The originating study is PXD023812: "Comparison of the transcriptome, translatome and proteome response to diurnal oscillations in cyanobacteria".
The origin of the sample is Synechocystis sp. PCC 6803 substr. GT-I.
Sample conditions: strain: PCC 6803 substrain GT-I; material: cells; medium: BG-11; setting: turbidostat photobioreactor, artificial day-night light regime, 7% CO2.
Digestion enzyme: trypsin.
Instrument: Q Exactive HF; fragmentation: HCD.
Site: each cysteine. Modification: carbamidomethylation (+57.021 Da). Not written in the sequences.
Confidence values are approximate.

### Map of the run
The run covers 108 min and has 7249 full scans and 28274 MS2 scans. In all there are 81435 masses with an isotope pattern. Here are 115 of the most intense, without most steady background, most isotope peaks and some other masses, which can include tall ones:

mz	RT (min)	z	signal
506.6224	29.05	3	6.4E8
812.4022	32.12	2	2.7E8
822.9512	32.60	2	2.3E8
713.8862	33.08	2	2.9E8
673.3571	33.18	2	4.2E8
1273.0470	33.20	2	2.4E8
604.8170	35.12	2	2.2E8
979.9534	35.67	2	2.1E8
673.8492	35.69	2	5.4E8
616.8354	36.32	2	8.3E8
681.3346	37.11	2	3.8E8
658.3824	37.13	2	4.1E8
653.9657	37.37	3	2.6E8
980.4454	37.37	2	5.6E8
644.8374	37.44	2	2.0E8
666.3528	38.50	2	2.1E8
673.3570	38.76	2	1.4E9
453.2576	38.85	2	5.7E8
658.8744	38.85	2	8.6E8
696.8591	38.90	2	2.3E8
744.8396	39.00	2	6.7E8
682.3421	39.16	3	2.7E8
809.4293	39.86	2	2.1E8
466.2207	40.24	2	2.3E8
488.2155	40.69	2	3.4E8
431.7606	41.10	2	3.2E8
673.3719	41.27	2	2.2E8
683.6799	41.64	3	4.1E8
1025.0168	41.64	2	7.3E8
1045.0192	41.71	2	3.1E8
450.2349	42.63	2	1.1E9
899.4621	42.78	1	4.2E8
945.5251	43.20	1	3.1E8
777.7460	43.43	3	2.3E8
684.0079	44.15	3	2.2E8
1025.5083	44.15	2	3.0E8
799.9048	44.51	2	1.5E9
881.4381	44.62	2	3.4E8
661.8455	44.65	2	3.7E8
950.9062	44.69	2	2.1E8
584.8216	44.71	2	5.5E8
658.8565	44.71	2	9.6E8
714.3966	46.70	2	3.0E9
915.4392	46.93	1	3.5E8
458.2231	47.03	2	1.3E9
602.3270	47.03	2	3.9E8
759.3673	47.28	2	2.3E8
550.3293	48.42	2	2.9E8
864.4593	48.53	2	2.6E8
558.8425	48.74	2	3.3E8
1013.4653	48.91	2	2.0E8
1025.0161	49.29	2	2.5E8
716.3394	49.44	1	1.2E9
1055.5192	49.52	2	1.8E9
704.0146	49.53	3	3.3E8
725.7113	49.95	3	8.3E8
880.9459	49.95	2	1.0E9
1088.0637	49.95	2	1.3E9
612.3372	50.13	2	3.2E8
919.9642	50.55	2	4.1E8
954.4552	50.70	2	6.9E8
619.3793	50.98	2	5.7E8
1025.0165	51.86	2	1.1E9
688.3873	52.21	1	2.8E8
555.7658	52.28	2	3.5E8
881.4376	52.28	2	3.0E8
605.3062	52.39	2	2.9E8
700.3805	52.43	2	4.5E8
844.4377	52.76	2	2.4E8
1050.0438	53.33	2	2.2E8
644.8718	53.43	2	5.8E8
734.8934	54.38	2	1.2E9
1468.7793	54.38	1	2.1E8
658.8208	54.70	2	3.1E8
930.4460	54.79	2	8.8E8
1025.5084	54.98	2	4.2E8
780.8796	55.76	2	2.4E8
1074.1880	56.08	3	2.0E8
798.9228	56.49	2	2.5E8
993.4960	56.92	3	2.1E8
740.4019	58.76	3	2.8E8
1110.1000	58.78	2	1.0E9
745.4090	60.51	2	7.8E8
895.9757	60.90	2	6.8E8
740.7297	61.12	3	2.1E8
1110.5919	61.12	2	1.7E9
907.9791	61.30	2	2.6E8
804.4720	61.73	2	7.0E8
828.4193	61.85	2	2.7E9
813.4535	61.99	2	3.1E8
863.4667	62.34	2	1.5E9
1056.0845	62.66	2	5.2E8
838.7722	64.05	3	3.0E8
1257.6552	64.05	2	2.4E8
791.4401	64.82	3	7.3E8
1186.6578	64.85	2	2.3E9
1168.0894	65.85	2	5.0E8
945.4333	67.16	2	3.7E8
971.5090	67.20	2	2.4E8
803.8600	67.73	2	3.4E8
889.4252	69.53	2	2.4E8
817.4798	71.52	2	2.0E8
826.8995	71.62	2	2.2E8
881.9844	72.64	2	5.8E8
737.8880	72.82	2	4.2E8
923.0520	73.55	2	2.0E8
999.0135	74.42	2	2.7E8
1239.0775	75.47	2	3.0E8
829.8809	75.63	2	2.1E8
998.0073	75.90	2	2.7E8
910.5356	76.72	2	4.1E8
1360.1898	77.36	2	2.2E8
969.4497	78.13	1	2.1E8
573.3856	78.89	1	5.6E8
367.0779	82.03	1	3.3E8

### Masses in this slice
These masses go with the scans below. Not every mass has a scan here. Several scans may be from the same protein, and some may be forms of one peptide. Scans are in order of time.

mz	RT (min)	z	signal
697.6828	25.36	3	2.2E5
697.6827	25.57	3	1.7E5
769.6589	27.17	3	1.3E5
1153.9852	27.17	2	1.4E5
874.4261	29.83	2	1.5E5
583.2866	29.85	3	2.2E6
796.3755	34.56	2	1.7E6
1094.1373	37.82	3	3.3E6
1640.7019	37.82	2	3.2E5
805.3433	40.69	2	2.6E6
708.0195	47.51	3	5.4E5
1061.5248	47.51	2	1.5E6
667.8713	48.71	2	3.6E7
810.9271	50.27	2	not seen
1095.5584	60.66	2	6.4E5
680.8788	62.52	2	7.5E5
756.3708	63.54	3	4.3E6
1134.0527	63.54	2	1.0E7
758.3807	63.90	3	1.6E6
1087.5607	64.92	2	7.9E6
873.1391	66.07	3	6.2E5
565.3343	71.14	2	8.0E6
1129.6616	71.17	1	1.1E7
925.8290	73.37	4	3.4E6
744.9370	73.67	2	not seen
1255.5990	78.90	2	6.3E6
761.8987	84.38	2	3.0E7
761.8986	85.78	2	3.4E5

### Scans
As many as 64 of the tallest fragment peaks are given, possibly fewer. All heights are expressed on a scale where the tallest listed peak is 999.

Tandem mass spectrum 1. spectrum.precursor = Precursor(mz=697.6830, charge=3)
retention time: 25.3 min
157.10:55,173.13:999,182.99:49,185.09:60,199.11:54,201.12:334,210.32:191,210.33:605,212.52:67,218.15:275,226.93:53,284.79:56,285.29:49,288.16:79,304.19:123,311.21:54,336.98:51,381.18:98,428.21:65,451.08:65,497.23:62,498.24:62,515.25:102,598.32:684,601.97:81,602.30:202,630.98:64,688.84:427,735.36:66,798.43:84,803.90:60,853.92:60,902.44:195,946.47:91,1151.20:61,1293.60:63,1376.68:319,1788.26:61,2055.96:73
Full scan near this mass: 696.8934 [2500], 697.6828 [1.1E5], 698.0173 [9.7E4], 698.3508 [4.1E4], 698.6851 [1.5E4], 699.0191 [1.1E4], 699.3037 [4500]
Marked peaks: 218.15 y2+ +AK, 598.32 y6+, 798.43 y8+ +SL, 1376.68 y13+, 688.84 y13++, 853.92 y16++ +TTQ, 902.44 y17++ +P, 601.97 y17+++, 630.98 y18+++ +S, 201.12 b2+ +TV, 288.16 b3+ +S, 1293.60 b12+, 173.13 a2+, 157.10 internal SP-CO, 185.09 internal SP, 199.11 internal PT, 381.18 internal PPAD, 428.21 internal PTTQ
Potential peptides:
  TVSPTTQPQTN(deam)HSLPPADAK (favoured)
  TVSPTTQPQ(deam)TNHSLPPADAK (outside chance)
From: Oxygen-dependent coproporphyrinogen-III oxidase (hemF, P72848)

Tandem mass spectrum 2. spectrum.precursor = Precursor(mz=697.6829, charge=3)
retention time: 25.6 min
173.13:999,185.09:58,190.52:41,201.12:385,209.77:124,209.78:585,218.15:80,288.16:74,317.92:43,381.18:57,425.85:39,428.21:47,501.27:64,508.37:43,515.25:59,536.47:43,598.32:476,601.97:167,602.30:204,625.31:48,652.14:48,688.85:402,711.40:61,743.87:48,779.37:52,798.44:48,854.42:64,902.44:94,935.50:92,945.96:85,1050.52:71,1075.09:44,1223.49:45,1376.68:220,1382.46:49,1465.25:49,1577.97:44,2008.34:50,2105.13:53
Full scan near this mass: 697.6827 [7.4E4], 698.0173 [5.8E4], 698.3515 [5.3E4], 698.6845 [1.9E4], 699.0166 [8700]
Marked peaks: 218.15 y2+ +AK, 501.27 y5+ +PAD, 598.32 y6+ +P, 711.40 y7+ +L, 798.44 y8+ +S, 935.50 y9+ +H, 1050.52 y10+ +N(deam), 1376.68 y13+ +PQT, 688.85 y13++, 902.44 y17++, 601.97 y17+++, 945.96 y18++ +S, 201.12 b2+ +TV, 288.16 b3+ +S, 743.87 y14-H2O++, 173.13 a2+, 185.09 internal SP, 381.18 internal PPAD, 428.21 internal PTTQ, 602.30 y17+++ iso1
Potential peptides:
  TVSPTTQPQTN(deam)HSLPPADAK (probable)
From: Oxygen-dependent coproporphyrinogen-III oxidase (hemF, P72848)

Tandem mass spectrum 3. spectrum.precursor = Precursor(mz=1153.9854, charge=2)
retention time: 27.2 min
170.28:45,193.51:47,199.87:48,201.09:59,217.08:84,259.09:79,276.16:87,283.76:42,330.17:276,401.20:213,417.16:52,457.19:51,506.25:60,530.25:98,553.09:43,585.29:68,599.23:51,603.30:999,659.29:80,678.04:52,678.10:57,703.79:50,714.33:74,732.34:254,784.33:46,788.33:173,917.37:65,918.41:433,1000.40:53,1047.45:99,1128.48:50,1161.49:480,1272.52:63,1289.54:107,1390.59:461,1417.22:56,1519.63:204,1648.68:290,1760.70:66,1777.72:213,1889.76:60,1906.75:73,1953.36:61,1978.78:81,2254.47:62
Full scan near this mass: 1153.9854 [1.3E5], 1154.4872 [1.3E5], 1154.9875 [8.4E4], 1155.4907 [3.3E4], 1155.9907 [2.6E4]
Marked peaks: 276.16 y2+ +EK, 506.25 y4+ +TE, 603.30 y5+ +P, 732.34 y6+ +E, 918.41 y8+ +GE, 1047.45 y9+ +E, 1161.49 y10+ +N, 1289.54 y11+ +Q, 1390.59 y12+ +T, 1519.63 y13+ +E, 1648.68 y14+ +E, 1777.72 y15+ +E, 1906.75 y16+ +E, 217.08 b2+ +TD, 330.17 b3+ +I, 401.20 b4+ +A, 530.25 b5+ +E, 659.29 b6+ +E, 788.33 b7+ +E, 917.37 b8+ +E, 585.29 y5-H2O+, 714.33 y6-H2O+, 1272.52 y11-NH3+, 1760.70 y15-NH3+, 1000.40 b9-H2O+, 201.09 internal AE, 259.09 internal EE, 457.19 internal EEPT
Potential peptides:
  TDIAEEEETQNEGEEPTEEK (secure)
From: Slr0962 protein (slr0962, P72852)

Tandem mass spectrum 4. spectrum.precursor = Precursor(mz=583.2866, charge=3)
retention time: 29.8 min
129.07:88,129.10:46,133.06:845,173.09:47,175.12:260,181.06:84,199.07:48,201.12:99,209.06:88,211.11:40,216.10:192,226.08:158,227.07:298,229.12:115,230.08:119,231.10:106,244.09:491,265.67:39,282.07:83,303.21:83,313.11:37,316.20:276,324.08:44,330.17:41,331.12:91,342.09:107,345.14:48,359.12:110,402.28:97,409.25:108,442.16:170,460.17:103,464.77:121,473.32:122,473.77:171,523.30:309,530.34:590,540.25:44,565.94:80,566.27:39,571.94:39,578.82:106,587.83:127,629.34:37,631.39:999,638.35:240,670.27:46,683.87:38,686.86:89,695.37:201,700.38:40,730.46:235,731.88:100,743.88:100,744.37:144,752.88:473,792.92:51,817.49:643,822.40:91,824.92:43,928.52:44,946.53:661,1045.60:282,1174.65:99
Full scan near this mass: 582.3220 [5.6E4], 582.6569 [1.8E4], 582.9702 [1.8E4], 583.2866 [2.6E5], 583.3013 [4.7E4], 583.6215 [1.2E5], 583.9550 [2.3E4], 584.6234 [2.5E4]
Marked peaks: 175.12 y1+ +R, 303.21 y2+ +K, 402.28 y3+ +V, 473.32 y4+ +A, 530.34 y5+ +G, 265.67 y5++, 631.39 y6+ +T, 316.20 y6++, 730.46 y7+ +V, 817.49 y8+ +S, 409.25 y8++, 946.53 y9+ +E, 473.77 y9++, 1045.60 y10+ +V, 523.30 y10++, 1174.65 y11+ +E, 587.83 y11++, 638.35 y12++ +T, 695.37 y13++ +N, 752.88 y14++ +D, 244.09 b2+ +DQ, 359.12 b3+ +D, 928.52 y9-H2O+, 464.77 y9-H2O++, 578.82 y11-H2O++, 629.34 y12-H2O++, 686.86 y13-NH3++, 743.88 y14-H2O++, 744.37 y14-NH3++, 226.08 b2-H2O+, 227.07 b2-NH3+, 342.09 b3-NH3+, 216.10 a2+, 331.12 a3+, 129.07 internal GA, 201.12 internal VT, 211.11 internal EV-H2O, 229.12 internal EV, 230.08 internal DN, 231.10 internal TE, 330.17 internal TEV, 345.14 internal NTE, 460.17 internal DNTE
Potential peptides:
  DQDNTEVESVTGAVKR (secure)
From: Slr0962 protein (slr0962, P72852)

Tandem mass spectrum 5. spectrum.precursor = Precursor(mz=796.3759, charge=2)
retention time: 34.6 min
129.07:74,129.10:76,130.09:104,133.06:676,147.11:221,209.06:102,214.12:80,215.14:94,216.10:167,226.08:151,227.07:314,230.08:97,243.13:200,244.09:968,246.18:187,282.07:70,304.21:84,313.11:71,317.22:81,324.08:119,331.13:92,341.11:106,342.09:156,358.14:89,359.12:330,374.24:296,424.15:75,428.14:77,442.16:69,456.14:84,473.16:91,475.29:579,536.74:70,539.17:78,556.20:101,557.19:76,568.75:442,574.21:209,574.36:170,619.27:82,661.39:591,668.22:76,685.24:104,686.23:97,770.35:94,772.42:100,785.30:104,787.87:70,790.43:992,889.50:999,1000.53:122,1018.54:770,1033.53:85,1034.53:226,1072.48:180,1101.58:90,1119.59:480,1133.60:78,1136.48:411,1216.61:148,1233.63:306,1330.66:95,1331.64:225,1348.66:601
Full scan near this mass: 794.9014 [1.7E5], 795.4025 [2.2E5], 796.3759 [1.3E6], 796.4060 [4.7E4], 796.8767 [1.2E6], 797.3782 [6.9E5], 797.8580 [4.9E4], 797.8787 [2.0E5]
Compared with scan 4, the neutral mass is about 156.10 Da lighter. The peaks in common include that scan's b2+ and b3+. Shifted by that mass: that scan's y2+ to 147.11 (y1+ here), y3+ to 246.18 (y2+ here), y4+ to 317.22 (y3+ here), y5+ to 374.24 (y4+ here), y6+ to 475.29 (y5+ here).
Marked peaks: 147.11 y1+ +K, 246.18 y2+ +V, 317.22 y3+ +A, 374.24 y4+ +G, 475.29 y5+ +T, 574.36 y6+ +V, 661.39 y7+ +S, 790.43 y8+ +E, 889.50 y9+ +V, 1018.54 y10+ +E, 1119.59 y11+ +T, 1233.63 y12+ +N, 1348.66 y13+ +D, 244.09 b2+ +DQ, 359.12 b3+ +D, 473.16 b4+ +N, 574.21 b5+ +T, 129.10 y1-H2O+, 130.09 y1-NH3+, 772.42 y8-H2O+, 1000.53 y10-H2O+, 1101.58 y11-H2O+, 1216.61 y12-NH3+, 1330.66 y13-H2O+, 1331.64 y13-NH3+, 226.08 b2-H2O+, 227.07 b2-NH3+, 341.11 b3-H2O+, 342.09 b3-NH3+, 456.14 b4-NH3+, 556.20 b5-H2O+, 557.19 b5-NH3+, 685.24 b6-H2O+, 686.23 b6-NH3+, 785.30 b7-NH3+, 216.10 a2+, 331.13 a3+, 787.87 precursor-NH3++, 129.07 internal GA, 230.08 internal DN, 358.14 internal QDN
Potential peptides:
  DQDNTEVESVTGAVK (secure)
From: Slr0962 protein (slr0962, P72852)

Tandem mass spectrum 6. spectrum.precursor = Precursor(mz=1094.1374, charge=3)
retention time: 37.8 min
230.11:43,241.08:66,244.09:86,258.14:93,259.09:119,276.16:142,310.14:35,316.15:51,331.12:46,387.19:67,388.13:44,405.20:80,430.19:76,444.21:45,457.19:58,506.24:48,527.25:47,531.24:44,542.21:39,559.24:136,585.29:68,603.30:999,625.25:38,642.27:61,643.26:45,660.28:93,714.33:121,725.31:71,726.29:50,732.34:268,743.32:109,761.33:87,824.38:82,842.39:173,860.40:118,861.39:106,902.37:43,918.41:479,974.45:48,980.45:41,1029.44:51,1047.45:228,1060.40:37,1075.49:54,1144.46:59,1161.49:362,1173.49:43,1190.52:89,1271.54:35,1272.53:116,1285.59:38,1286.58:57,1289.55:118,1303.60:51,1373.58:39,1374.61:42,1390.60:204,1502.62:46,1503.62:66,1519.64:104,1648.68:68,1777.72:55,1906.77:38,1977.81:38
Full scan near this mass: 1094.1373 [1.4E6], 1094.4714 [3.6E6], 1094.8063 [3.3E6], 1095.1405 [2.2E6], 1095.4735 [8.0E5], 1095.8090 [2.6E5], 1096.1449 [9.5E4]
Compared with scan 3, the neutral mass is about 973.43 Da heavier. Shared peaks include scan 3's y9+, y10+, y11+, y12+, y13+, y14+, y15+ and y16+. Moved by the same mass: that scan's b2+ to 1190.52 (b11+ here), b3+ to 1303.60 (b12+ here).
Marked peaks: 276.16 y2+ +EK, 405.20 y3+ +E, 506.24 y4+ +T, 603.30 y5+ +P, 732.34 y6+ +E, 861.39 y7+ +E, 918.41 y8+ +G, 1047.45 y9+ +E, 1161.49 y10+ +N, 1289.55 y11+ +Q, 1390.60 y12+ +T, 1519.64 y13+ +E, 1648.68 y14+ +E, 1777.72 y15+ +E, 1906.77 y16+ +E, 1977.81 y17+ +A, 316.15 b3+ +TDV, 430.19 b4+ +N, 559.24 b5+ +E, 660.28 b6+ +T, 761.33 b7+ +T, 860.40 b8+ +V, 974.45 b9+ +N, 1075.49 b10+ +T, 1190.52 b11+ +D, 1303.60 b12+ +I, 258.14 y2-H2O+, 387.19 y3-H2O+, 585.29 y5-H2O+, 714.33 y6-H2O+, 1029.44 y9-H2O+, 1144.46 y10-NH3+, 1271.54 y11-H2O+, 1272.53 y11-NH3+, 1373.58 y12-NH3+, 1502.62 y13-NH3+, 542.21 b5-NH3+, 642.27 b6-H2O+, 643.26 b6-NH3+, 743.32 b7-H2O+, 842.39 b8-H2O+, 1173.49 b11-NH3+, 1285.59 b12-H2O+, 1286.58 b12-NH3+, 531.24 a5+, 230.11 internal TQ, 241.08 internal EE-H2O, 244.09 internal NE, 259.09 internal EE, 331.12 internal NTD, 388.13 internal EEE, 444.21 internal VNET, 457.19 internal EEPT, 1503.62 y13-NH3+ iso1
Potential peptides:
  TDVNETTVNTDIAEEEETQNEGEEPTEEK (secure)
From: Slr0962 protein (slr0962, P72852)

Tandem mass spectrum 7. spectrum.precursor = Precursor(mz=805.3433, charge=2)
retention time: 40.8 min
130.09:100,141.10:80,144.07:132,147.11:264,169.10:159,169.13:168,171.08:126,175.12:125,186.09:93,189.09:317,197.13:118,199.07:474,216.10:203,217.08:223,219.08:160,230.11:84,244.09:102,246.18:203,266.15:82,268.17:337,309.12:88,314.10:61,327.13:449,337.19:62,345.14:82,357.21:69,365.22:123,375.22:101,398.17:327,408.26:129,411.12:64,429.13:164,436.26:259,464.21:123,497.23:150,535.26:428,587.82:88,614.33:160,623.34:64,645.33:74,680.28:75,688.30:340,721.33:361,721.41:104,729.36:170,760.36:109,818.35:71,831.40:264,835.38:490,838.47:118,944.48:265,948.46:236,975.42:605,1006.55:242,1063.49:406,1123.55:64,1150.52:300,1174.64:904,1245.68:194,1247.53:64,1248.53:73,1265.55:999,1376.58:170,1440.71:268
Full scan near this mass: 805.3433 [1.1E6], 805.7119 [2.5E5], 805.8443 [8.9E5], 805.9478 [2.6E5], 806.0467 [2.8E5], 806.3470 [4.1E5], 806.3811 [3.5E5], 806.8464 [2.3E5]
Marked peaks: 147.11 y1+ +K, 246.18 y2+ +V, 375.22 y3+ +E, 535.26 y4+ +C, 721.33 y5+ +W, 835.38 y6+ +N, 948.46 y7+ +L, 1063.49 y8+ +D, 1150.52 y9+ +S, 1265.55 y10+ +N(deam), 217.08 b2+ +DT, 345.14 b3+ +Q, 130.09 y1-NH3+, 357.21 y3-H2O+, 818.35 y6-NH3+, 1247.53 y10-H2O+, 1248.53 y10-NH3+, 1376.58 y11-NH3+, 688.30 y11-H2O++, 199.07 b2-H2O+, 327.13 b3-H2O+, 189.09 a2+, 216.10 internal QN(deam)-CO, 230.11 internal TQ, 244.09 internal QN(deam)
Potential peptides:
  DTQN(deam)SDLNWCEVK (secure)
From: Slr0333 protein (slr0333, Q55541)

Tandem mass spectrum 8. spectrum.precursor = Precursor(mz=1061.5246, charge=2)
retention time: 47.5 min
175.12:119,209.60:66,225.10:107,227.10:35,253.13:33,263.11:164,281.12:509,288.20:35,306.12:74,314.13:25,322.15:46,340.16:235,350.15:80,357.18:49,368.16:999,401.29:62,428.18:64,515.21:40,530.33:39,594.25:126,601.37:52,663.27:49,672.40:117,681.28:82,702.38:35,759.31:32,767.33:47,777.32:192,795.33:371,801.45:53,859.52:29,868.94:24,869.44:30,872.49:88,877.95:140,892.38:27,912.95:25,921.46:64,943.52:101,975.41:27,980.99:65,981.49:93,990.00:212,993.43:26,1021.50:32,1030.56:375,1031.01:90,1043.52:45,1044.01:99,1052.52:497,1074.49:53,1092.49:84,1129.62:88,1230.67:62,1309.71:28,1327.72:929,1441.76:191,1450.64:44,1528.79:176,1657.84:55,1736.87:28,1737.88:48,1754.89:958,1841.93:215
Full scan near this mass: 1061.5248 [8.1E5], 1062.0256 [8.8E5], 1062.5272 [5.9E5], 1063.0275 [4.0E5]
Marked peaks: 175.12 y1+ +R, 288.20 y2+ +I, 401.29 y3+ +L, 530.33 y4+ +E, 601.37 y5+ +A, 672.40 y6+ +A, 801.45 y7+ +E, 872.49 y8+ +A, 943.52 y9+ +A, 1030.56 y10+ +S, 1129.62 y11+ +V, 1230.67 y12+ +T, 1327.72 y13+ +P, 1441.76 y14+ +N, 1528.79 y15+ +S, 1657.84 y16+ +E, 1754.89 y17+ +P, 877.95 y17++, 1841.93 y18+ +S, 921.46 y18++, 990.00 y19++ +H, 281.12 b2+ +(ac)-TH, 368.16 b3+ +S, 594.25 b5+ +PE, 681.28 b6+ +S, 795.33 b7+ +N, 892.38 b8+ +P, 993.43 b9+ +T, 1092.49 b10+ +V, 1450.64 b14+, 1309.71 y13-H2O+, 1736.87 y17-H2O+, 868.94 y17-H2O++, 869.44 y17-NH3++, 912.95 y18-NH3++, 980.99 y19-H2O++, 981.49 y19-NH3++, 263.11 b2-H2O+, 350.15 b3-H2O+, 663.27 b6-H2O+, 777.32 b7-H2O+, 975.41 b9-H2O+, 1074.49 b10-H2O+, 253.13 a2+, 340.16 a3+, 767.33 a7+, 1052.52 precursor-H2O++, 225.10 internal HS, 227.10 internal PE, 314.13 internal SPE, 322.15 internal HSP, 428.18 internal PESN, 1737.88 y17-H2O+ iso1
Potential peptides:
  (ac)-THSPESNPTVSAAEAAELIR (secure)
From: RuBisCO accumulation factor 1 (raf1, Q55875)

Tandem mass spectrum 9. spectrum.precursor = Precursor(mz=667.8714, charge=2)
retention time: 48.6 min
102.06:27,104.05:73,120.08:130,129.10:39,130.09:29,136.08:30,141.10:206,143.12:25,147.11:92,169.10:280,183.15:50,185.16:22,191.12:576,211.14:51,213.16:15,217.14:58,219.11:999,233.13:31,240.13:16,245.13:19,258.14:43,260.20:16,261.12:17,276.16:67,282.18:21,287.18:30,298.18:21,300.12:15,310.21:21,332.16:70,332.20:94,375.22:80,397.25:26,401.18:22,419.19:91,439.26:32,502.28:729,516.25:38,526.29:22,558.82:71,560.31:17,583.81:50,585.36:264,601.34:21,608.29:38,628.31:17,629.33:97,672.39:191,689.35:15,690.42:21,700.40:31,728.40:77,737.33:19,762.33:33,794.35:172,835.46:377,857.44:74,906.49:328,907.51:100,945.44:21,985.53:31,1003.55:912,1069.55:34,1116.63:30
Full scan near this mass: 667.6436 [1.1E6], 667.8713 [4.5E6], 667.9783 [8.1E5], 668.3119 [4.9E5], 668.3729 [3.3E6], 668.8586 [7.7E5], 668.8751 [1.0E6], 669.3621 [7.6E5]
Marked peaks: 147.11 y1+ +K, 276.16 y2+ +E, 375.22 y3+ +V, 585.36 y5+ +PI, 672.39 y6+ +S, 835.46 y7+ +Y, 906.49 y8+ +A, 1003.55 y9+ +P, 502.28 y9++, 1116.63 y10+ +L, 558.82 y10++, 219.11 b2+ +AF, 332.20 b3+ +L, 129.10 y1-H2O+, 130.09 y1-NH3+, 258.14 y2-H2O+, 985.53 y9-H2O+, 191.12 a2+, 141.10 internal PA-CO, 169.10 internal PA, 183.15 internal LP-CO, 185.16 internal IV-CO, 211.14 internal LP, 213.16 internal IV, 282.18 internal LPA, 298.18 internal SPI, 310.21 internal PIV, 332.16 internal PAY, 397.25 internal SPIV, 419.19 internal PAYS, 439.26 internal PIVE, 516.25 internal PAYSP, 629.33 internal PAYSPI, 102.06 Imm-E, 120.08 Imm-F, 136.08 Imm-Y
Potential peptides:
  AFLPAYSPIVEK (secure)
From: Oxygen-dependent coproporphyrinogen-III oxidase (hemF, P72848)

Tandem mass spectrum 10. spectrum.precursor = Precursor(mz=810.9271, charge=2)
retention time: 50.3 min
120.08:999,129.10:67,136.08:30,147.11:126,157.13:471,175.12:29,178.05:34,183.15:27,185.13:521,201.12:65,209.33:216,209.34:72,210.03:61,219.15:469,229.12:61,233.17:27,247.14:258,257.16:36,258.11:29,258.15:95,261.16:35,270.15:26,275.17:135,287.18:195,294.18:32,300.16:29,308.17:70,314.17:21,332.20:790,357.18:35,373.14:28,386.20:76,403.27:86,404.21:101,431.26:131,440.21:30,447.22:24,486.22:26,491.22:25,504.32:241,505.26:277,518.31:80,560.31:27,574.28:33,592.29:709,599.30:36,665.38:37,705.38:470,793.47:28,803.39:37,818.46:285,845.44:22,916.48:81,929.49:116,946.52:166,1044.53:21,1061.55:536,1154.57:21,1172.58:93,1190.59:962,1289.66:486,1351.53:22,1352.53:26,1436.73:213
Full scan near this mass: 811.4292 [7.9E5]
Marked peaks: 147.11 y1+ +K, 275.17 y2+ +Q, 404.21 y3+ +E, 505.26 y4+ +T, 592.29 y5+ +S, 705.38 y6+ +L, 818.46 y7+ +L, 946.52 y8+ +Q, 1061.55 y9+ +D, 1190.59 y10+ +E, 1289.66 y11+ +V, 1436.73 y12+ +F, 185.13 b2+ +AL, 332.20 b3+ +F, 431.26 b4+ +V, 560.31 b5+ +E, 803.39 b7+ +DQ, 916.48 b8+ +L, 129.10 y1-H2O+, 257.16 y2-H2O+, 258.15 y2-NH3+, 386.20 y3-H2O+, 574.28 y5-H2O+, 929.49 y8-NH3+, 1044.53 y9-NH3+, 1172.58 y10-H2O+, 157.13 a2+, 403.27 a4+, 201.12 internal LS, 219.15 internal FV-CO, 229.12 internal VE, 233.17 internal LF-CO, 247.14 internal FV, 258.11 internal EQ, 261.16 internal LF, 357.18 internal DQL, 373.14 internal EDQ, 486.22 internal EDQL, 491.22 internal FVED, 120.08 Imm-F
Potential peptides:
  ALFVEDQLLSTEQK (secure)
From: D-alanyl-D-alanine carboxypeptidase (slr1924, P74474)

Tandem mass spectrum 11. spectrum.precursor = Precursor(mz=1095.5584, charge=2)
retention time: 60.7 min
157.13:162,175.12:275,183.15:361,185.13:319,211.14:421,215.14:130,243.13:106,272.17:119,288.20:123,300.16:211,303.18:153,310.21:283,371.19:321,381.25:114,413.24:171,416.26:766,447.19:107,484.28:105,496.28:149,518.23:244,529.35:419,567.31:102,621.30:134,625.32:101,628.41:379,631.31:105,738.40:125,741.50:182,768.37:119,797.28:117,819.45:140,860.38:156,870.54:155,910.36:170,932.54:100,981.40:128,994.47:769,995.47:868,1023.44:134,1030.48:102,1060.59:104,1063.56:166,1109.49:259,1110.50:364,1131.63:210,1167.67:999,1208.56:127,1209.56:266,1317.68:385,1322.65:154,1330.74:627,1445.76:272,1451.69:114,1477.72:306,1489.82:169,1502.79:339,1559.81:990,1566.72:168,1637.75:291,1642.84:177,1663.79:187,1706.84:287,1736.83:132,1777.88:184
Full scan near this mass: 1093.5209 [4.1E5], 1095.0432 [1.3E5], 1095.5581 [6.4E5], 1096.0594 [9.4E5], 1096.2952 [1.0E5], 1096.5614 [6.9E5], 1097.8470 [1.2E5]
Marked peaks: 175.12 y1+ +R, 288.20 y2+ +I, 416.26 y4+ +GA, 529.35 y5+ +I, 628.41 y6+ +V, 741.50 y7+ +I, 870.54 y8+ +E, 1167.67 y11+ +APE, 1330.74 y12+ +Y, 1445.76 y13+ +D, 1502.79 y14+ +G, 1559.81 y15+ +G, 1706.84 y16+ +M(ox), 1777.88 y17+ +A, 185.13 b2+ +IA, 413.24 b4+ +LD, 484.28 b5+ +A, 631.31 b6+ +M(ox), 860.38 b9+ +GGD, 1023.44 b10+ +Y, 1642.84 y16-CH4SO+, 567.31 b6-CH4SO+, 1030.48 b11-CH4SO+, 157.13 a2+, 1063.56 precursor-CH4SO++, 215.14 internal EI-CO, 243.13 internal EI, 300.16 internal ALD, 371.19 internal ALDA, 447.19 internal LDAM(ox)
Potential peptides:
  IALDAM(ox)GGDYAPEEIVIGAIR (secure)
From: Phosphate acyltransferase (plsX, P73950)

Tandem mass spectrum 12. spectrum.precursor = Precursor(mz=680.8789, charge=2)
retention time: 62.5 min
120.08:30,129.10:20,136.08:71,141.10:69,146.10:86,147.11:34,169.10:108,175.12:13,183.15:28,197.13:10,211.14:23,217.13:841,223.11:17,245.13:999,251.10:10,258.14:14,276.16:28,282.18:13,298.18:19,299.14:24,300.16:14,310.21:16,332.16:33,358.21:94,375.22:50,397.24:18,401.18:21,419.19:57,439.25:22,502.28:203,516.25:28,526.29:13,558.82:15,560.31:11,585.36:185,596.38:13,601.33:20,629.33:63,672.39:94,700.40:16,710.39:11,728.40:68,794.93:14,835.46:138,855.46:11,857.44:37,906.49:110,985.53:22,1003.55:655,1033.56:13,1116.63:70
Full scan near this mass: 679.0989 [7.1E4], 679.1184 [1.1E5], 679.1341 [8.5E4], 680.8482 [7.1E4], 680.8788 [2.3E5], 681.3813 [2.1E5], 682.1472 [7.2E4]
Relative to scan 9, this peptide measures about 26.02 Da heavier. The peaks in common include that scan's y5+, y6+, y7+, y8+, y9+, y9++, y10+ and y10++. Moved by the same mass: that scan's b2+ to 245.13, b3+ to 358.21.
Marked peaks: 147.11 y1+ +K, 276.16 y2+ +E, 375.22 y3+ +V, 585.36 y5+ +PI, 672.39 y6+ +S, 835.46 y7+ +Y, 906.49 y8+ +A, 1003.55 y9+ +P, 502.28 y9++, 1116.63 y10+ +L, 558.82 y10++, 245.13 b2+ +(+26)-AF, 358.21 b3+ +L, 129.10 y1-H2O+, 258.14 y2-H2O+, 985.53 y9-H2O+, 217.13 a2+, 141.10 internal PA-CO, 169.10 internal PA, 183.15 internal LP-CO, 211.14 internal LP, 223.11 internal YS-CO, 251.10 internal YS, 282.18 internal LPA, 298.18 internal SPI, 310.21 internal PIV, 332.16 internal PAY, 397.24 internal SPIV, 419.19 internal PAYS, 439.25 internal PIVE, 516.25 internal PAYSP, 629.33 internal PAYSPI, 120.08 Imm-F, 136.08 Imm-Y
Potential peptides:
  (+26)-AFLPAYSPIVEK (favoured)
From: Oxygen-dependent coproporphyrinogen-III oxidase (hemF, P72848), if the peptide is right

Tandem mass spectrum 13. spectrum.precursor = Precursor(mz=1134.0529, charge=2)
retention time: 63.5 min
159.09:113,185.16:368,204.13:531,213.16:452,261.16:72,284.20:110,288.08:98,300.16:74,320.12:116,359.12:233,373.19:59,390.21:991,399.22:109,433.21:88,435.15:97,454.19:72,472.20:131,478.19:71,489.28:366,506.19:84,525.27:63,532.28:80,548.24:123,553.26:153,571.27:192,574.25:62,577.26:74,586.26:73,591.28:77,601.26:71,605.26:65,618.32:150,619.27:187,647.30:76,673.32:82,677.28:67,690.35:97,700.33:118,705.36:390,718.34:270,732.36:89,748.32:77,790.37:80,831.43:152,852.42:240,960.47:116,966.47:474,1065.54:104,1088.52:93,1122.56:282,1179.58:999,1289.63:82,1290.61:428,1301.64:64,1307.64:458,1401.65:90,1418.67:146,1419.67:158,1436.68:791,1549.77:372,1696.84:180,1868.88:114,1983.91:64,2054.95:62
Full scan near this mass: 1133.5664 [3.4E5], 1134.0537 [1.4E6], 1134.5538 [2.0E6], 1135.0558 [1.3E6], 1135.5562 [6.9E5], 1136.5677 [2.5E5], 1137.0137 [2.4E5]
Marked peaks: 204.13 y2+ +GK, 390.21 y3+ +W, 489.28 y4+ +V, 618.32 y5+ +E, 705.36 y6+ +S, 852.42 y7+ +F, 966.47 y8+ +N, 1065.54 y9+ +V, 1122.56 y10+ +G, 1179.58 y11+ +G, 1307.64 y12+ +Q, 1436.68 y13+ +E, 1549.77 y14+ +L, 1696.84 y15+ +F, 1868.88 y17+ +GD, 1983.91 y18+ +D, 2054.95 y19+ +A, 213.16 b2+ +VL, 284.20 b3+ +A, 399.22 b4+ +D, 571.27 b6+ +GD, 718.34 b7+ +F, 831.43 b8+ +L, 960.47 b9+ +E, 1088.52 b10+ +Q, 1301.64 b13+ +GGV, 373.19 y3-NH3+, 1289.63 y12-H2O+, 1290.61 y12-NH3+, 1418.67 y13-H2O+, 1419.67 y13-NH3+, 553.26 b6-H2O+, 700.33 b7-H2O+, 185.16 a2+, 690.35 a7+, 261.16 internal FL, 288.08 internal DGD, 300.16 internal LAD, 320.12 internal GDF, 359.12 internal ADGD, 433.21 internal GDFL, 435.15 internal DGDF, 478.19 internal NFSE, 159.09 Imm-W
Potential peptides:
  VLADGDFLEQGGVNFSEVWGK (secure)
From: Oxygen-dependent coproporphyrinogen-III oxidase (hemF, P72848)

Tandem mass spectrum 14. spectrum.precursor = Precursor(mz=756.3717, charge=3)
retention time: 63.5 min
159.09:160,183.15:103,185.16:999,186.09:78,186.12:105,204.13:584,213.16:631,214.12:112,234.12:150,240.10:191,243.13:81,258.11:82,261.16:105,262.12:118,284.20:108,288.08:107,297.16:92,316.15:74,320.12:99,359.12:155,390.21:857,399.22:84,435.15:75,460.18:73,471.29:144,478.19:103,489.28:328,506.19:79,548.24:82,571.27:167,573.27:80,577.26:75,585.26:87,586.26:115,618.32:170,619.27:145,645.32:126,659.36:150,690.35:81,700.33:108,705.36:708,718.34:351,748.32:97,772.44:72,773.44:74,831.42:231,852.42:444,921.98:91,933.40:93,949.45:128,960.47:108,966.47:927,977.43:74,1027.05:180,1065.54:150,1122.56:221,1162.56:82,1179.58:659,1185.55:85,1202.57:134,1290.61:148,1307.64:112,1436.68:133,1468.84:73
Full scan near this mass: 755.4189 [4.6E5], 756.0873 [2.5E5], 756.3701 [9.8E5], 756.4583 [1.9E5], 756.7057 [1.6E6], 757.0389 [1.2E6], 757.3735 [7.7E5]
The same neutral mass as scan 13, at another charge and at about the same time. The peaks in common include scan 13's y6+, y7+, y8+, y9+, y10+, y11+, y12+ and y13+.
Marked peaks: 204.13 y2+ +GK, 390.21 y3+ +W, 489.28 y4+ +V, 618.32 y5+ +E, 705.36 y6+ +S, 852.42 y7+ +F, 966.47 y8+ +N, 1065.54 y9+ +V, 1122.56 y10+ +G, 1179.58 y11+ +G, 1307.64 y12+ +Q, 1436.68 y13+ +E, 213.16 b2+ +VL, 284.20 b3+ +A, 399.22 b4+ +D, 571.27 b6+ +GD, 718.34 b7+ +F, 831.42 b8+ +L, 960.47 b9+ +E, 1202.57 b12+ +QGG, 186.12 y2-H2O+, 949.45 y8-NH3+, 1162.56 y11-NH3+, 1290.61 y12-NH3+, 645.32 y12-H2O++, 700.33 b7-H2O+, 1185.55 b12-NH3+, 185.16 a2+, 690.35 a7+, 186.09 internal QG, 214.12 internal VN, 234.12 internal NF-CO, 240.10 internal EQ-H2O, 243.13 internal LE, 258.11 internal EQ, 261.16 internal FL, 262.12 internal NF, 288.08 internal DGD, 316.15 internal SEV, 320.12 internal GDF, 359.12 internal ADGD, 435.15 internal DGDF, 478.19 internal NFSE, 159.09 Imm-W
Potential peptides:
  VLADGDFLEQGGVNFSEVWGK (secure)
From: Oxygen-dependent coproporphyrinogen-III oxidase (hemF, P72848)

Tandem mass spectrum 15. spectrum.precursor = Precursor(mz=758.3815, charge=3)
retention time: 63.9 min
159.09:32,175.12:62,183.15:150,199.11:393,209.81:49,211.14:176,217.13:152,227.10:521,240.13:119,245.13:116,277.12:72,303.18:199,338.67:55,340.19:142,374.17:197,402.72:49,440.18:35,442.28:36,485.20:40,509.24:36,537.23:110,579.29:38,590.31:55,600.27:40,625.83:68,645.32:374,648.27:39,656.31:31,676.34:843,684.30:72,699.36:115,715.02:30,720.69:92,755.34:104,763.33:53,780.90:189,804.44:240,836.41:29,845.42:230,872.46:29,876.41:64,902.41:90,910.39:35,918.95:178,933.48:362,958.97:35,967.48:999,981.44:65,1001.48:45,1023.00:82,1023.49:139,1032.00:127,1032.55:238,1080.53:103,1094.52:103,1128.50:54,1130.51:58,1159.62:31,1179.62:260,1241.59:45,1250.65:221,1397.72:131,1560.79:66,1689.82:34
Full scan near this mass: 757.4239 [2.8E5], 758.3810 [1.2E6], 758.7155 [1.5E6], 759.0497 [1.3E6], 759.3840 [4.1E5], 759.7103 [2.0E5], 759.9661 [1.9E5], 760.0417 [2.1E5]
Marked peaks: 175.12 y1+ +R, 303.18 y2+ +Q, 579.29 y4+ +FE, 676.34 y5+ +P, 338.67 y5++, 804.44 y6+ +K, 402.72 y6++, 933.48 y7+ +E, 1032.55 y8+ +V, 1179.62 y9+ +F, 590.31 y9++, 1250.65 y10+ +A, 625.83 y10++, 1397.72 y11+ +F, 699.36 y11++, 1560.79 y12+ +Y, 780.90 y12++, 1689.82 y13+ +E, 845.42 y13++, 918.95 y14++ +F, 967.48 y15++ +P, 645.32 y15+++, 1032.00 y16++ +E, 1080.53 y17++ +P, 720.69 y17+++, 211.14 b2+ +IP, 340.19 b3+ +E, 876.41 b7+, 1023.49 b8+ +F, 1094.52 b9+ +A, 1241.59 b10+ +F, 836.41 y13-H2O++, 958.97 y15-NH3++, 1023.00 y16-H2O++, 183.15 a2+, 199.11 internal PE-CO, 217.13 internal PF-CO, 227.10 internal PE, 245.13 internal PF, 277.12 internal FE, 374.17 internal EPF, 440.18 internal FEY, 537.23 internal PFEY, 600.27 internal PEPFE, 684.30 internal PFEYF, 755.34 internal PFEYFA, 763.33 internal PEPFEY
Potential peptides:
  IPEPFEYFAFVEKPFEQR (secure)
From: CheY subfamily (slr2024, P73243)

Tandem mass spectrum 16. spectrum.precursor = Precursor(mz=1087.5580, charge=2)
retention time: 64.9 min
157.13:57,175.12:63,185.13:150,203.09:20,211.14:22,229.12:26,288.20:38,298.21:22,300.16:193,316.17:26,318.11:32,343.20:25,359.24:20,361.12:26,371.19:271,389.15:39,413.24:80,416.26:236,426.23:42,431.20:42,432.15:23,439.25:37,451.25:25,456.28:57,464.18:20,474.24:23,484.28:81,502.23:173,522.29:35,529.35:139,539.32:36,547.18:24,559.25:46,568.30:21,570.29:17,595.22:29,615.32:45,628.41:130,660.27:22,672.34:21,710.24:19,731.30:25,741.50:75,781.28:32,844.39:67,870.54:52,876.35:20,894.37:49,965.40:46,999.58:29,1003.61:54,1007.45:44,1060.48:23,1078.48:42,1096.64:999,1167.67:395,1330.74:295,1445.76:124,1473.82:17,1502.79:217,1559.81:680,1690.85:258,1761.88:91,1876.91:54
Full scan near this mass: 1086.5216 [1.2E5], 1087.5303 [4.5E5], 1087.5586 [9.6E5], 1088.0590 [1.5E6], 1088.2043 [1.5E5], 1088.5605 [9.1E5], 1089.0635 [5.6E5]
Compared with scan 11, this peptide measures about 16.00 Da lighter. The peaks in common include scan 11's y6+, y7+, y8+, y11+, y12+, y13+, y14+ and y15+. Moved by the same mass: that scan's b6+ to 615.32, b9+ to 844.39, b10+ to 1007.45, y16+ to 1690.85, y17+ to 1761.88.
Marked peaks: 175.12 y1+ +R, 288.20 y2+ +I, 359.24 y3+ +A, 416.26 y4+ +G, 529.35 y5+ +I, 628.41 y6+ +V, 741.50 y7+ +I, 870.54 y8+ +E, 999.58 y9+ +E, 1096.64 y10+ +P, 1167.67 y11+ +A, 1330.74 y12+ +Y, 1445.76 y13+ +D, 1502.79 y14+ +G, 1559.81 y15+ +G, 1690.85 y16+ +M, 1761.88 y17+ +A, 1876.91 y18+ +D, 185.13 b2+ +IA, 298.21 b3+ +L, 413.24 b4+ +D, 484.28 b5+ +A, 615.32 b6+ +M, 672.34 b7+ +G, 844.39 b9+ +GD, 1007.45 b10+ +Y, 1078.48 b11+ +A, 1060.48 b11-H2O+, 157.13 a2+, 456.28 a5+, 203.09 internal AM, 229.12 internal LD, 300.16 internal ALD, 318.11 internal DAM, 361.12 internal MGGD, 371.19 internal ALDA, 431.20 internal LDAM, 568.30 internal PEEIV
Potential peptides:
  IALDAMGGDYAPEEIVIGAIR (secure)
From: Phosphate acyltransferase (plsX, P73950)

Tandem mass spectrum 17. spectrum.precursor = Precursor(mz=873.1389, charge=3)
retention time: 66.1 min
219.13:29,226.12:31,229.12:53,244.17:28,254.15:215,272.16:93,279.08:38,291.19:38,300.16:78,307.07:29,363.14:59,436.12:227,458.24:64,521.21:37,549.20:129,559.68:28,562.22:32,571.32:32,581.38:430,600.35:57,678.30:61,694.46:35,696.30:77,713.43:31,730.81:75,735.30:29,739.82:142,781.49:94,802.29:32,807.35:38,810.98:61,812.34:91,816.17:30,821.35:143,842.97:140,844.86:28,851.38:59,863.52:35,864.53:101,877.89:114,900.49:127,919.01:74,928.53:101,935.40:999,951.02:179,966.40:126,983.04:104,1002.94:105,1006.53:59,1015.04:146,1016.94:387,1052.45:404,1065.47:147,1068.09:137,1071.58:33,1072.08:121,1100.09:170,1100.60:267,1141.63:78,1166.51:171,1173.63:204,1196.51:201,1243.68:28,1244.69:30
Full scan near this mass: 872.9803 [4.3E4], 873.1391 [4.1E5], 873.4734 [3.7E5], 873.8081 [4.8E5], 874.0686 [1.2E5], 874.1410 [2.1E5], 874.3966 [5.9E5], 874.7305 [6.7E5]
Marked peaks: 581.38 y5+, 291.19 y5++, 694.46 y6+ +L, 781.49 y7+ +S, 928.53 y8+ +M(ox), 842.97 y15++, 900.49 y16++ +N(deam), 951.02 y17++ +T, 1015.04 y18++ +Q, 1071.58 y19++ +L, 1100.09 y20++ +G, 1173.63 y21++ +F, 272.16 b3+ +GTI, 864.53 y8-CH4SO+, 810.98 y15-CH4SO++, 919.01 y17-CH4SO++, 983.04 y18-CH4SO++, 1006.53 y18-NH3++, 1068.09 y20-CH4SO++, 1141.63 y21-CH4SO++, 254.15 b3-H2O+, 458.24 b5-H2O+, 571.32 b6-H2O+, 244.17 a3+, 1100.60 y20++ iso1
Potential peptides:
  GTIFGLQTN(deam)GRTESILM(ox)SLPPLVR (probable)
From: Oxygen-dependent coproporphyrinogen-III oxidase (hemF, P72848)

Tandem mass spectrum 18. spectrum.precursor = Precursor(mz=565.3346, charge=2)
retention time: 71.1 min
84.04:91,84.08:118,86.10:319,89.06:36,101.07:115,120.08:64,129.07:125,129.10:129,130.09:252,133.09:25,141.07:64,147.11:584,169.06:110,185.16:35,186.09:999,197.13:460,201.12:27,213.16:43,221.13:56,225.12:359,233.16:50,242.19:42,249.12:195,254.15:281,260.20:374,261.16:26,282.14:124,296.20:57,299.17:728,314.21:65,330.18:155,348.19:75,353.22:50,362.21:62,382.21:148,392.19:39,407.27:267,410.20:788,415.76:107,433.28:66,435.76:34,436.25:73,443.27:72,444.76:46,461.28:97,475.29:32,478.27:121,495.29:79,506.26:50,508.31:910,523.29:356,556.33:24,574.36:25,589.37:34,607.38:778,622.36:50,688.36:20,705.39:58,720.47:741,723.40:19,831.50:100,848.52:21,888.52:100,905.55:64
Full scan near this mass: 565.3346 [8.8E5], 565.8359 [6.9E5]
Marked peaks: 147.11 y1+ +K, 260.20 y2+ +I, 407.27 y3+ +F, 508.31 y4+ +T, 607.38 y5+ +V, 720.47 y6+ +L, 848.52 y7+ +Q, 905.55 y8+ +G, 225.12 b2+ +(pyro)-QL, 282.14 b3+ +G, 410.20 b4+ +Q, 523.29 b5+ +L, 622.36 b6+ +V, 723.40 b7+ +T, 129.10 y1-H2O+, 130.09 y1-NH3+, 242.19 y2-H2O+, 589.37 y5-H2O+, 831.50 y7-NH3+, 415.76 y7-H2O++, 888.52 y8-NH3+, 444.76 y8-NH3++, 392.19 b4-H2O+, 506.26 b5-NH3+, 705.39 b7-H2O+, 84.04 a1+, 197.13 a2+, 254.15 a3+, 382.21 a4+, 495.29 a5+, 556.33 precursor-H2O++, 185.16 internal LV-CO, 186.09 internal GQ, 201.12 internal VT, 213.16 internal LV, 221.13 internal TF-CO, 233.16 internal FI-CO, 249.12 internal TF, 261.16 internal FI, 296.20 internal LVT-H2O, 299.17 internal LGQ, 314.21 internal LVT, 330.18 internal VTF-H2O, 348.19 internal VTF, 362.21 internal TFI, 461.28 internal LVTF, 84.08 Imm-K-NH3, 86.10 Imm-L/I, 101.07 Imm-Q, 120.08 Imm-F
Potential peptides:
  (pyro)-QLGQLVTFIK (secure)
From: CheY subfamily (slr2024, P73243)

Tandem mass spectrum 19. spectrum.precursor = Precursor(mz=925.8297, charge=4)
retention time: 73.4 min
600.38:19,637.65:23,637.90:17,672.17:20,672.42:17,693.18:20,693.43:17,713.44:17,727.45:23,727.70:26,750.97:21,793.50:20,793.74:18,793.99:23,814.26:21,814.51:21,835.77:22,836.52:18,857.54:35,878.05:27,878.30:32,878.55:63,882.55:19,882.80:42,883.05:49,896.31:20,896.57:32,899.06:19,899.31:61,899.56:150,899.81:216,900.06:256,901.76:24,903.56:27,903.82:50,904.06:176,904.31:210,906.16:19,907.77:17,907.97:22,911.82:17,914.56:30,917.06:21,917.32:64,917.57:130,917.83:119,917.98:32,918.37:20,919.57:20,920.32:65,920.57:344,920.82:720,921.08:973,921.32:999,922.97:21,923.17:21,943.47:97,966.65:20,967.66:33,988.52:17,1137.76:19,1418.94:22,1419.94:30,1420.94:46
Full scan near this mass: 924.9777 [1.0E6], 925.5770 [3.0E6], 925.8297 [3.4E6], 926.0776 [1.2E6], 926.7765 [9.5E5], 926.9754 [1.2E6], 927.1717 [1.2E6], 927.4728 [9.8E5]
Marked peaks: no ion series assigned
Potential peptides: no confident match

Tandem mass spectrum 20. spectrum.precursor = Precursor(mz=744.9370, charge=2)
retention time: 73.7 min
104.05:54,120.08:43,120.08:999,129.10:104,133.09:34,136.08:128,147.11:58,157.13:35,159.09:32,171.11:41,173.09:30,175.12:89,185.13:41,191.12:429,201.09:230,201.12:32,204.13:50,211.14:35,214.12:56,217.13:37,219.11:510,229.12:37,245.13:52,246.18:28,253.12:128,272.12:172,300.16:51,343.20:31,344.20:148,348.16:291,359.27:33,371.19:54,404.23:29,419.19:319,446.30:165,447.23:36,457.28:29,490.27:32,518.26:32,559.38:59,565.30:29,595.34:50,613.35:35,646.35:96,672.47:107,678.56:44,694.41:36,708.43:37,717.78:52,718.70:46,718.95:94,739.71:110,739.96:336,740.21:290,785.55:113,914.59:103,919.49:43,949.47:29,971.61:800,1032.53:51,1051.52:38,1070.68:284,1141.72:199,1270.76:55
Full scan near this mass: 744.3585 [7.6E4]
Marked peaks: 147.11 y1+ +K, 246.18 y2+ +V, 359.27 y3+ +I, 446.30 y4+ +S, 559.38 y5+ +L, 672.47 y6+ +L, 785.55 y7+ +I, 914.59 y8+ +E, 971.61 y9+ +G, 1070.68 y10+ +V, 1141.72 y11+ +A, 1270.76 y12+ +E, 219.11 b2+ +FA, 348.16 b3+ +E, 419.19 b4+ +A, 518.26 b5+ +V, 129.10 y1-H2O+, 191.12 a2+, 490.27 a5+, 171.11 internal AV, 173.09 internal AE-CO, 201.09 internal AE, 201.12 internal LS, 272.12 internal AEA, 300.16 internal EAV, 371.19 internal AEAV, 120.08 Imm-F
Potential peptides:
  FAEAVGEILLSIVK (secure)
From: Phosphate acyltransferase (plsX, P73950)

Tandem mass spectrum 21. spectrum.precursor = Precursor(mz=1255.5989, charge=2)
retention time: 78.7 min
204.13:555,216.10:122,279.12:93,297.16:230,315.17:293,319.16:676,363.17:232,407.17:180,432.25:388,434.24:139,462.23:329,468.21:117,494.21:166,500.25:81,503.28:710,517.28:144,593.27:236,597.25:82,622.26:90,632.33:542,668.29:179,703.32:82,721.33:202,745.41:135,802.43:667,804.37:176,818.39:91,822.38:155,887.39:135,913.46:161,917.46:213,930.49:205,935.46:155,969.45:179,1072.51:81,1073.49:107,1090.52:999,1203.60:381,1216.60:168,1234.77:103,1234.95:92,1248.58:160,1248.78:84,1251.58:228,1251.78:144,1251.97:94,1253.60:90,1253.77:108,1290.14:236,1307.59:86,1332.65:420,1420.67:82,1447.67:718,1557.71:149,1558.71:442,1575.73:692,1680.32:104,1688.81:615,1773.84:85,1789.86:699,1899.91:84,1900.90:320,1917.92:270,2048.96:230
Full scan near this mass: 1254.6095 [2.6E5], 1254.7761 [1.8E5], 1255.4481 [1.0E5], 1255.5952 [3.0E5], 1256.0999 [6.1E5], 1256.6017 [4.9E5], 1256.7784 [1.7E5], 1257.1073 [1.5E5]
Marked peaks: 204.13 y2+ +GK, 319.16 y3+ +D, 432.25 y4+ +L, 503.28 y5+ +A, 632.33 y6+ +E, 745.41 y7+ +L, 802.43 y8+ +G, 930.49 y9+ +Q, 1090.52 y10+ +C, 1203.60 y11+ +I, 1332.65 y12+ +E, 1447.67 y13+ +D, 1575.73 y14+ +Q, 1688.81 y15+ +L, 1789.86 y16+ +T, 1917.92 y17+ +Q, 2048.96 y18+ +M, 315.17 b3+ +VSQ, 462.23 b4+ +F, 593.27 b5+ +M, 721.33 b6+ +Q, 822.38 b7+ +T, 935.46 b8+ +L, 1307.59 b11+ +QDE, 1420.67 b12+ +I, 913.46 y9-NH3+, 1072.51 y10-H2O+, 1073.49 y10-NH3+, 1558.71 y14-NH3+, 1899.91 y17-H2O+, 1900.90 y17-NH3+, 297.16 b3-H2O+, 703.32 b6-H2O+, 804.37 b7-H2O+, 917.46 b8-H2O+, 434.24 a4+, 216.10 internal SQ, 279.12 internal FM, 363.17 internal SQF, 407.17 internal QFM, 494.21 internal SQFM
Potential peptides:
  VSQFMQTLQDEICQGLEALDGK (secure)
From: Oxygen-dependent coproporphyrinogen-III oxidase (hemF, P72848)

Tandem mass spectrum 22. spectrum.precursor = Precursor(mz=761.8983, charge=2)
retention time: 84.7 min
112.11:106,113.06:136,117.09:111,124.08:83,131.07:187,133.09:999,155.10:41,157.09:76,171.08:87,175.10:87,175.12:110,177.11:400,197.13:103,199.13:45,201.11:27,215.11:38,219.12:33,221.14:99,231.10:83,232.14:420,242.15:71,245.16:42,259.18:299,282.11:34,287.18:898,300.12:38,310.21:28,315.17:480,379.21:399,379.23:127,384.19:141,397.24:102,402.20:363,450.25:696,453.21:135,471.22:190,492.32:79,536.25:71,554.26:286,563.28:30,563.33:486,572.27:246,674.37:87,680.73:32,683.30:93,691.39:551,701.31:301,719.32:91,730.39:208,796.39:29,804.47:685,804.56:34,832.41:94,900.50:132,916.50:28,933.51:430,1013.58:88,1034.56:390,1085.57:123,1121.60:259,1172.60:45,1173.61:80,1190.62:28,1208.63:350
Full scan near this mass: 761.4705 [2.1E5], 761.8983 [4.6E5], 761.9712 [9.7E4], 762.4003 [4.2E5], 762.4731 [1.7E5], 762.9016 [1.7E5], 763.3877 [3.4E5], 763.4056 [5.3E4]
Marked peaks: 933.51 y7+, 1121.60 y9+ +TS, 1208.63 y10+ +S, 315.17 b3+ +INS, 402.20 b4+ +S, 916.50 y7-NH3+, 1190.62 y10-H2O+, 384.19 b4-H2O+, 572.27 b6-H2O+, 287.18 a3+
Potential peptides:
  INSSTSLLM(ox)ERQK (favoured)
  INSSSTLLM(ox)ERQK (outside chance)
From: Phosphate acyltransferase (plsX, P73950), if the peptide is right

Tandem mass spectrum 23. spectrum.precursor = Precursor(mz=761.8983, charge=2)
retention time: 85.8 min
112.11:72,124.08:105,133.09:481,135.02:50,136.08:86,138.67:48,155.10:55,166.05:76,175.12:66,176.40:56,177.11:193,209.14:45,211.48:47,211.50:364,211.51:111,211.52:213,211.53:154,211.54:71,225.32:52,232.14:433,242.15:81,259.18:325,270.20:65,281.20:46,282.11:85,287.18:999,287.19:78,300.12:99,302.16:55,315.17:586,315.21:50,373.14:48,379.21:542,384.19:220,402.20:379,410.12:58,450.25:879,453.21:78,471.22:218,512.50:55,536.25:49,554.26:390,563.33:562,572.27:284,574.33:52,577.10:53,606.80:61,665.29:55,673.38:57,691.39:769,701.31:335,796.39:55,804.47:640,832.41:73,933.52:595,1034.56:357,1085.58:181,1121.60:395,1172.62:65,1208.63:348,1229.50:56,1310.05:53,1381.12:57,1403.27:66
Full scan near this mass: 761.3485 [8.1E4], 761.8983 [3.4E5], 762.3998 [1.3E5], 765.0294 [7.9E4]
Marked peaks: 933.52 y7+, 1121.60 y9+ +TS, 1208.63 y10+ +S, 315.17 b3+ +INS, 402.20 b4+ +S, 384.19 b4-H2O+, 572.27 b6-H2O+, 287.18 a3+
Potential peptides:
  INSSTSLLM(ox)ERQK (probable)
From: Phosphate acyltransferase (plsX, P73950)

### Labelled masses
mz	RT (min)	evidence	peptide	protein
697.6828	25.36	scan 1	TVSPTTQPQTN(deam)HSLPPADAK (site uncertain)	hemF
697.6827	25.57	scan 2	TVSPTTQPQTN(deam)HSLPPADAK	hemF
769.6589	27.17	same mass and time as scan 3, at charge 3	TDIAEEEETQNEGEEPTEEK	Slr0962 protein (P72852)
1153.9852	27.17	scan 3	TDIAEEEETQNEGEEPTEEK	Slr0962 protein (P72852)
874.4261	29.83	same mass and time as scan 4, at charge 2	DQDNTEVESVTGAVKR	Slr0962 protein (P72852)
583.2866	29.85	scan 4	DQDNTEVESVTGAVKR	Slr0962 protein (P72852)
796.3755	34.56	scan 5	DQDNTEVESVTGAVK	Slr0962 protein (P72852)
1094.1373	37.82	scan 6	TDVNETTVNTDIAEEEETQNEGEEPTEEK	Slr0962 protein (P72852)
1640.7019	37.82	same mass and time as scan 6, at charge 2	TDVNETTVNTDIAEEEETQNEGEEPTEEK	Slr0962 protein (P72852)
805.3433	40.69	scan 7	DTQN(deam)SDLNWCEVK	Slr0333 protein (Q55541)
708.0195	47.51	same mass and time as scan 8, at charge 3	(ac)-THSPESNPTVSAAEAAELIR	raf1
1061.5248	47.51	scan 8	(ac)-THSPESNPTVSAAEAAELIR	raf1
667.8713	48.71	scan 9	AFLPAYSPIVEK	hemF
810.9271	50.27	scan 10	ALFVEDQLLSTEQK	D-alanyl-D-alanine carboxypeptidase (P74474)
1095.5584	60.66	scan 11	IALDAM(ox)GGDYAPEEIVIGAIR	plsX
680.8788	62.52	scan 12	(+26)-AFLPAYSPIVEK (uncertain)	hemF, if the peptide is right
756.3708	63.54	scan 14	VLADGDFLEQGGVNFSEVWGK	hemF
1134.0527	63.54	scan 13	VLADGDFLEQGGVNFSEVWGK	hemF
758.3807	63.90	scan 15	IPEPFEYFAFVEKPFEQR	CheY subfamily (P73243)
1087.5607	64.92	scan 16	IALDAMGGDYAPEEIVIGAIR	plsX
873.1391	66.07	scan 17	GTIFGLQTN(deam)GRTESILM(ox)SLPPLVR	hemF
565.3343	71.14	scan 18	(pyro)-QLGQLVTFIK	CheY subfamily (P73243)
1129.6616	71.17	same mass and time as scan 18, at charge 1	(pyro)-QLGQLVTFIK	CheY subfamily (P73243)
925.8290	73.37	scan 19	unknown	-
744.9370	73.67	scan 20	FAEAVGEILLSIVK	plsX
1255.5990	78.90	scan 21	VSQFMQTLQDEICQGLEALDGK	hemF
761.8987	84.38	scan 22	INSSTSLLM(ox)ERQK (uncertain)	plsX, if the peptide is right
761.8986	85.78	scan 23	INSSTSLLM(ox)ERQK	plsX

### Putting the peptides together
- Scans 1, 2, 9, 13, 14, 17 and 21: 5 peptides of Oxygen-dependent coproporphyrinogen-III oxidase (hemF, P72848). These scans cover residues 2-21, 24-45, 65-85, 246-257 and 288-311 of its 340 residues. Scan 12 may belong here too.
- Scans 3, 4, 5 and 6: 4 peptides of Slr0962 protein (slr0962, P72852). These scans cover residues 124-139 and 443-471 of its 477 residues.
- Scans 11, 16, 20 and 23: 3 peptides of Phosphate acyltransferase (plsX, P73950). These scans cover residues 8-28, 241-254 and 329-341 of its 348 residues. Scan 22 may belong here too.
- Scans 15 and 18: 2 peptides of CheY subfamily (slr2024, P73243). These scans cover residues 94-111 and 167-176 of its 180 residues.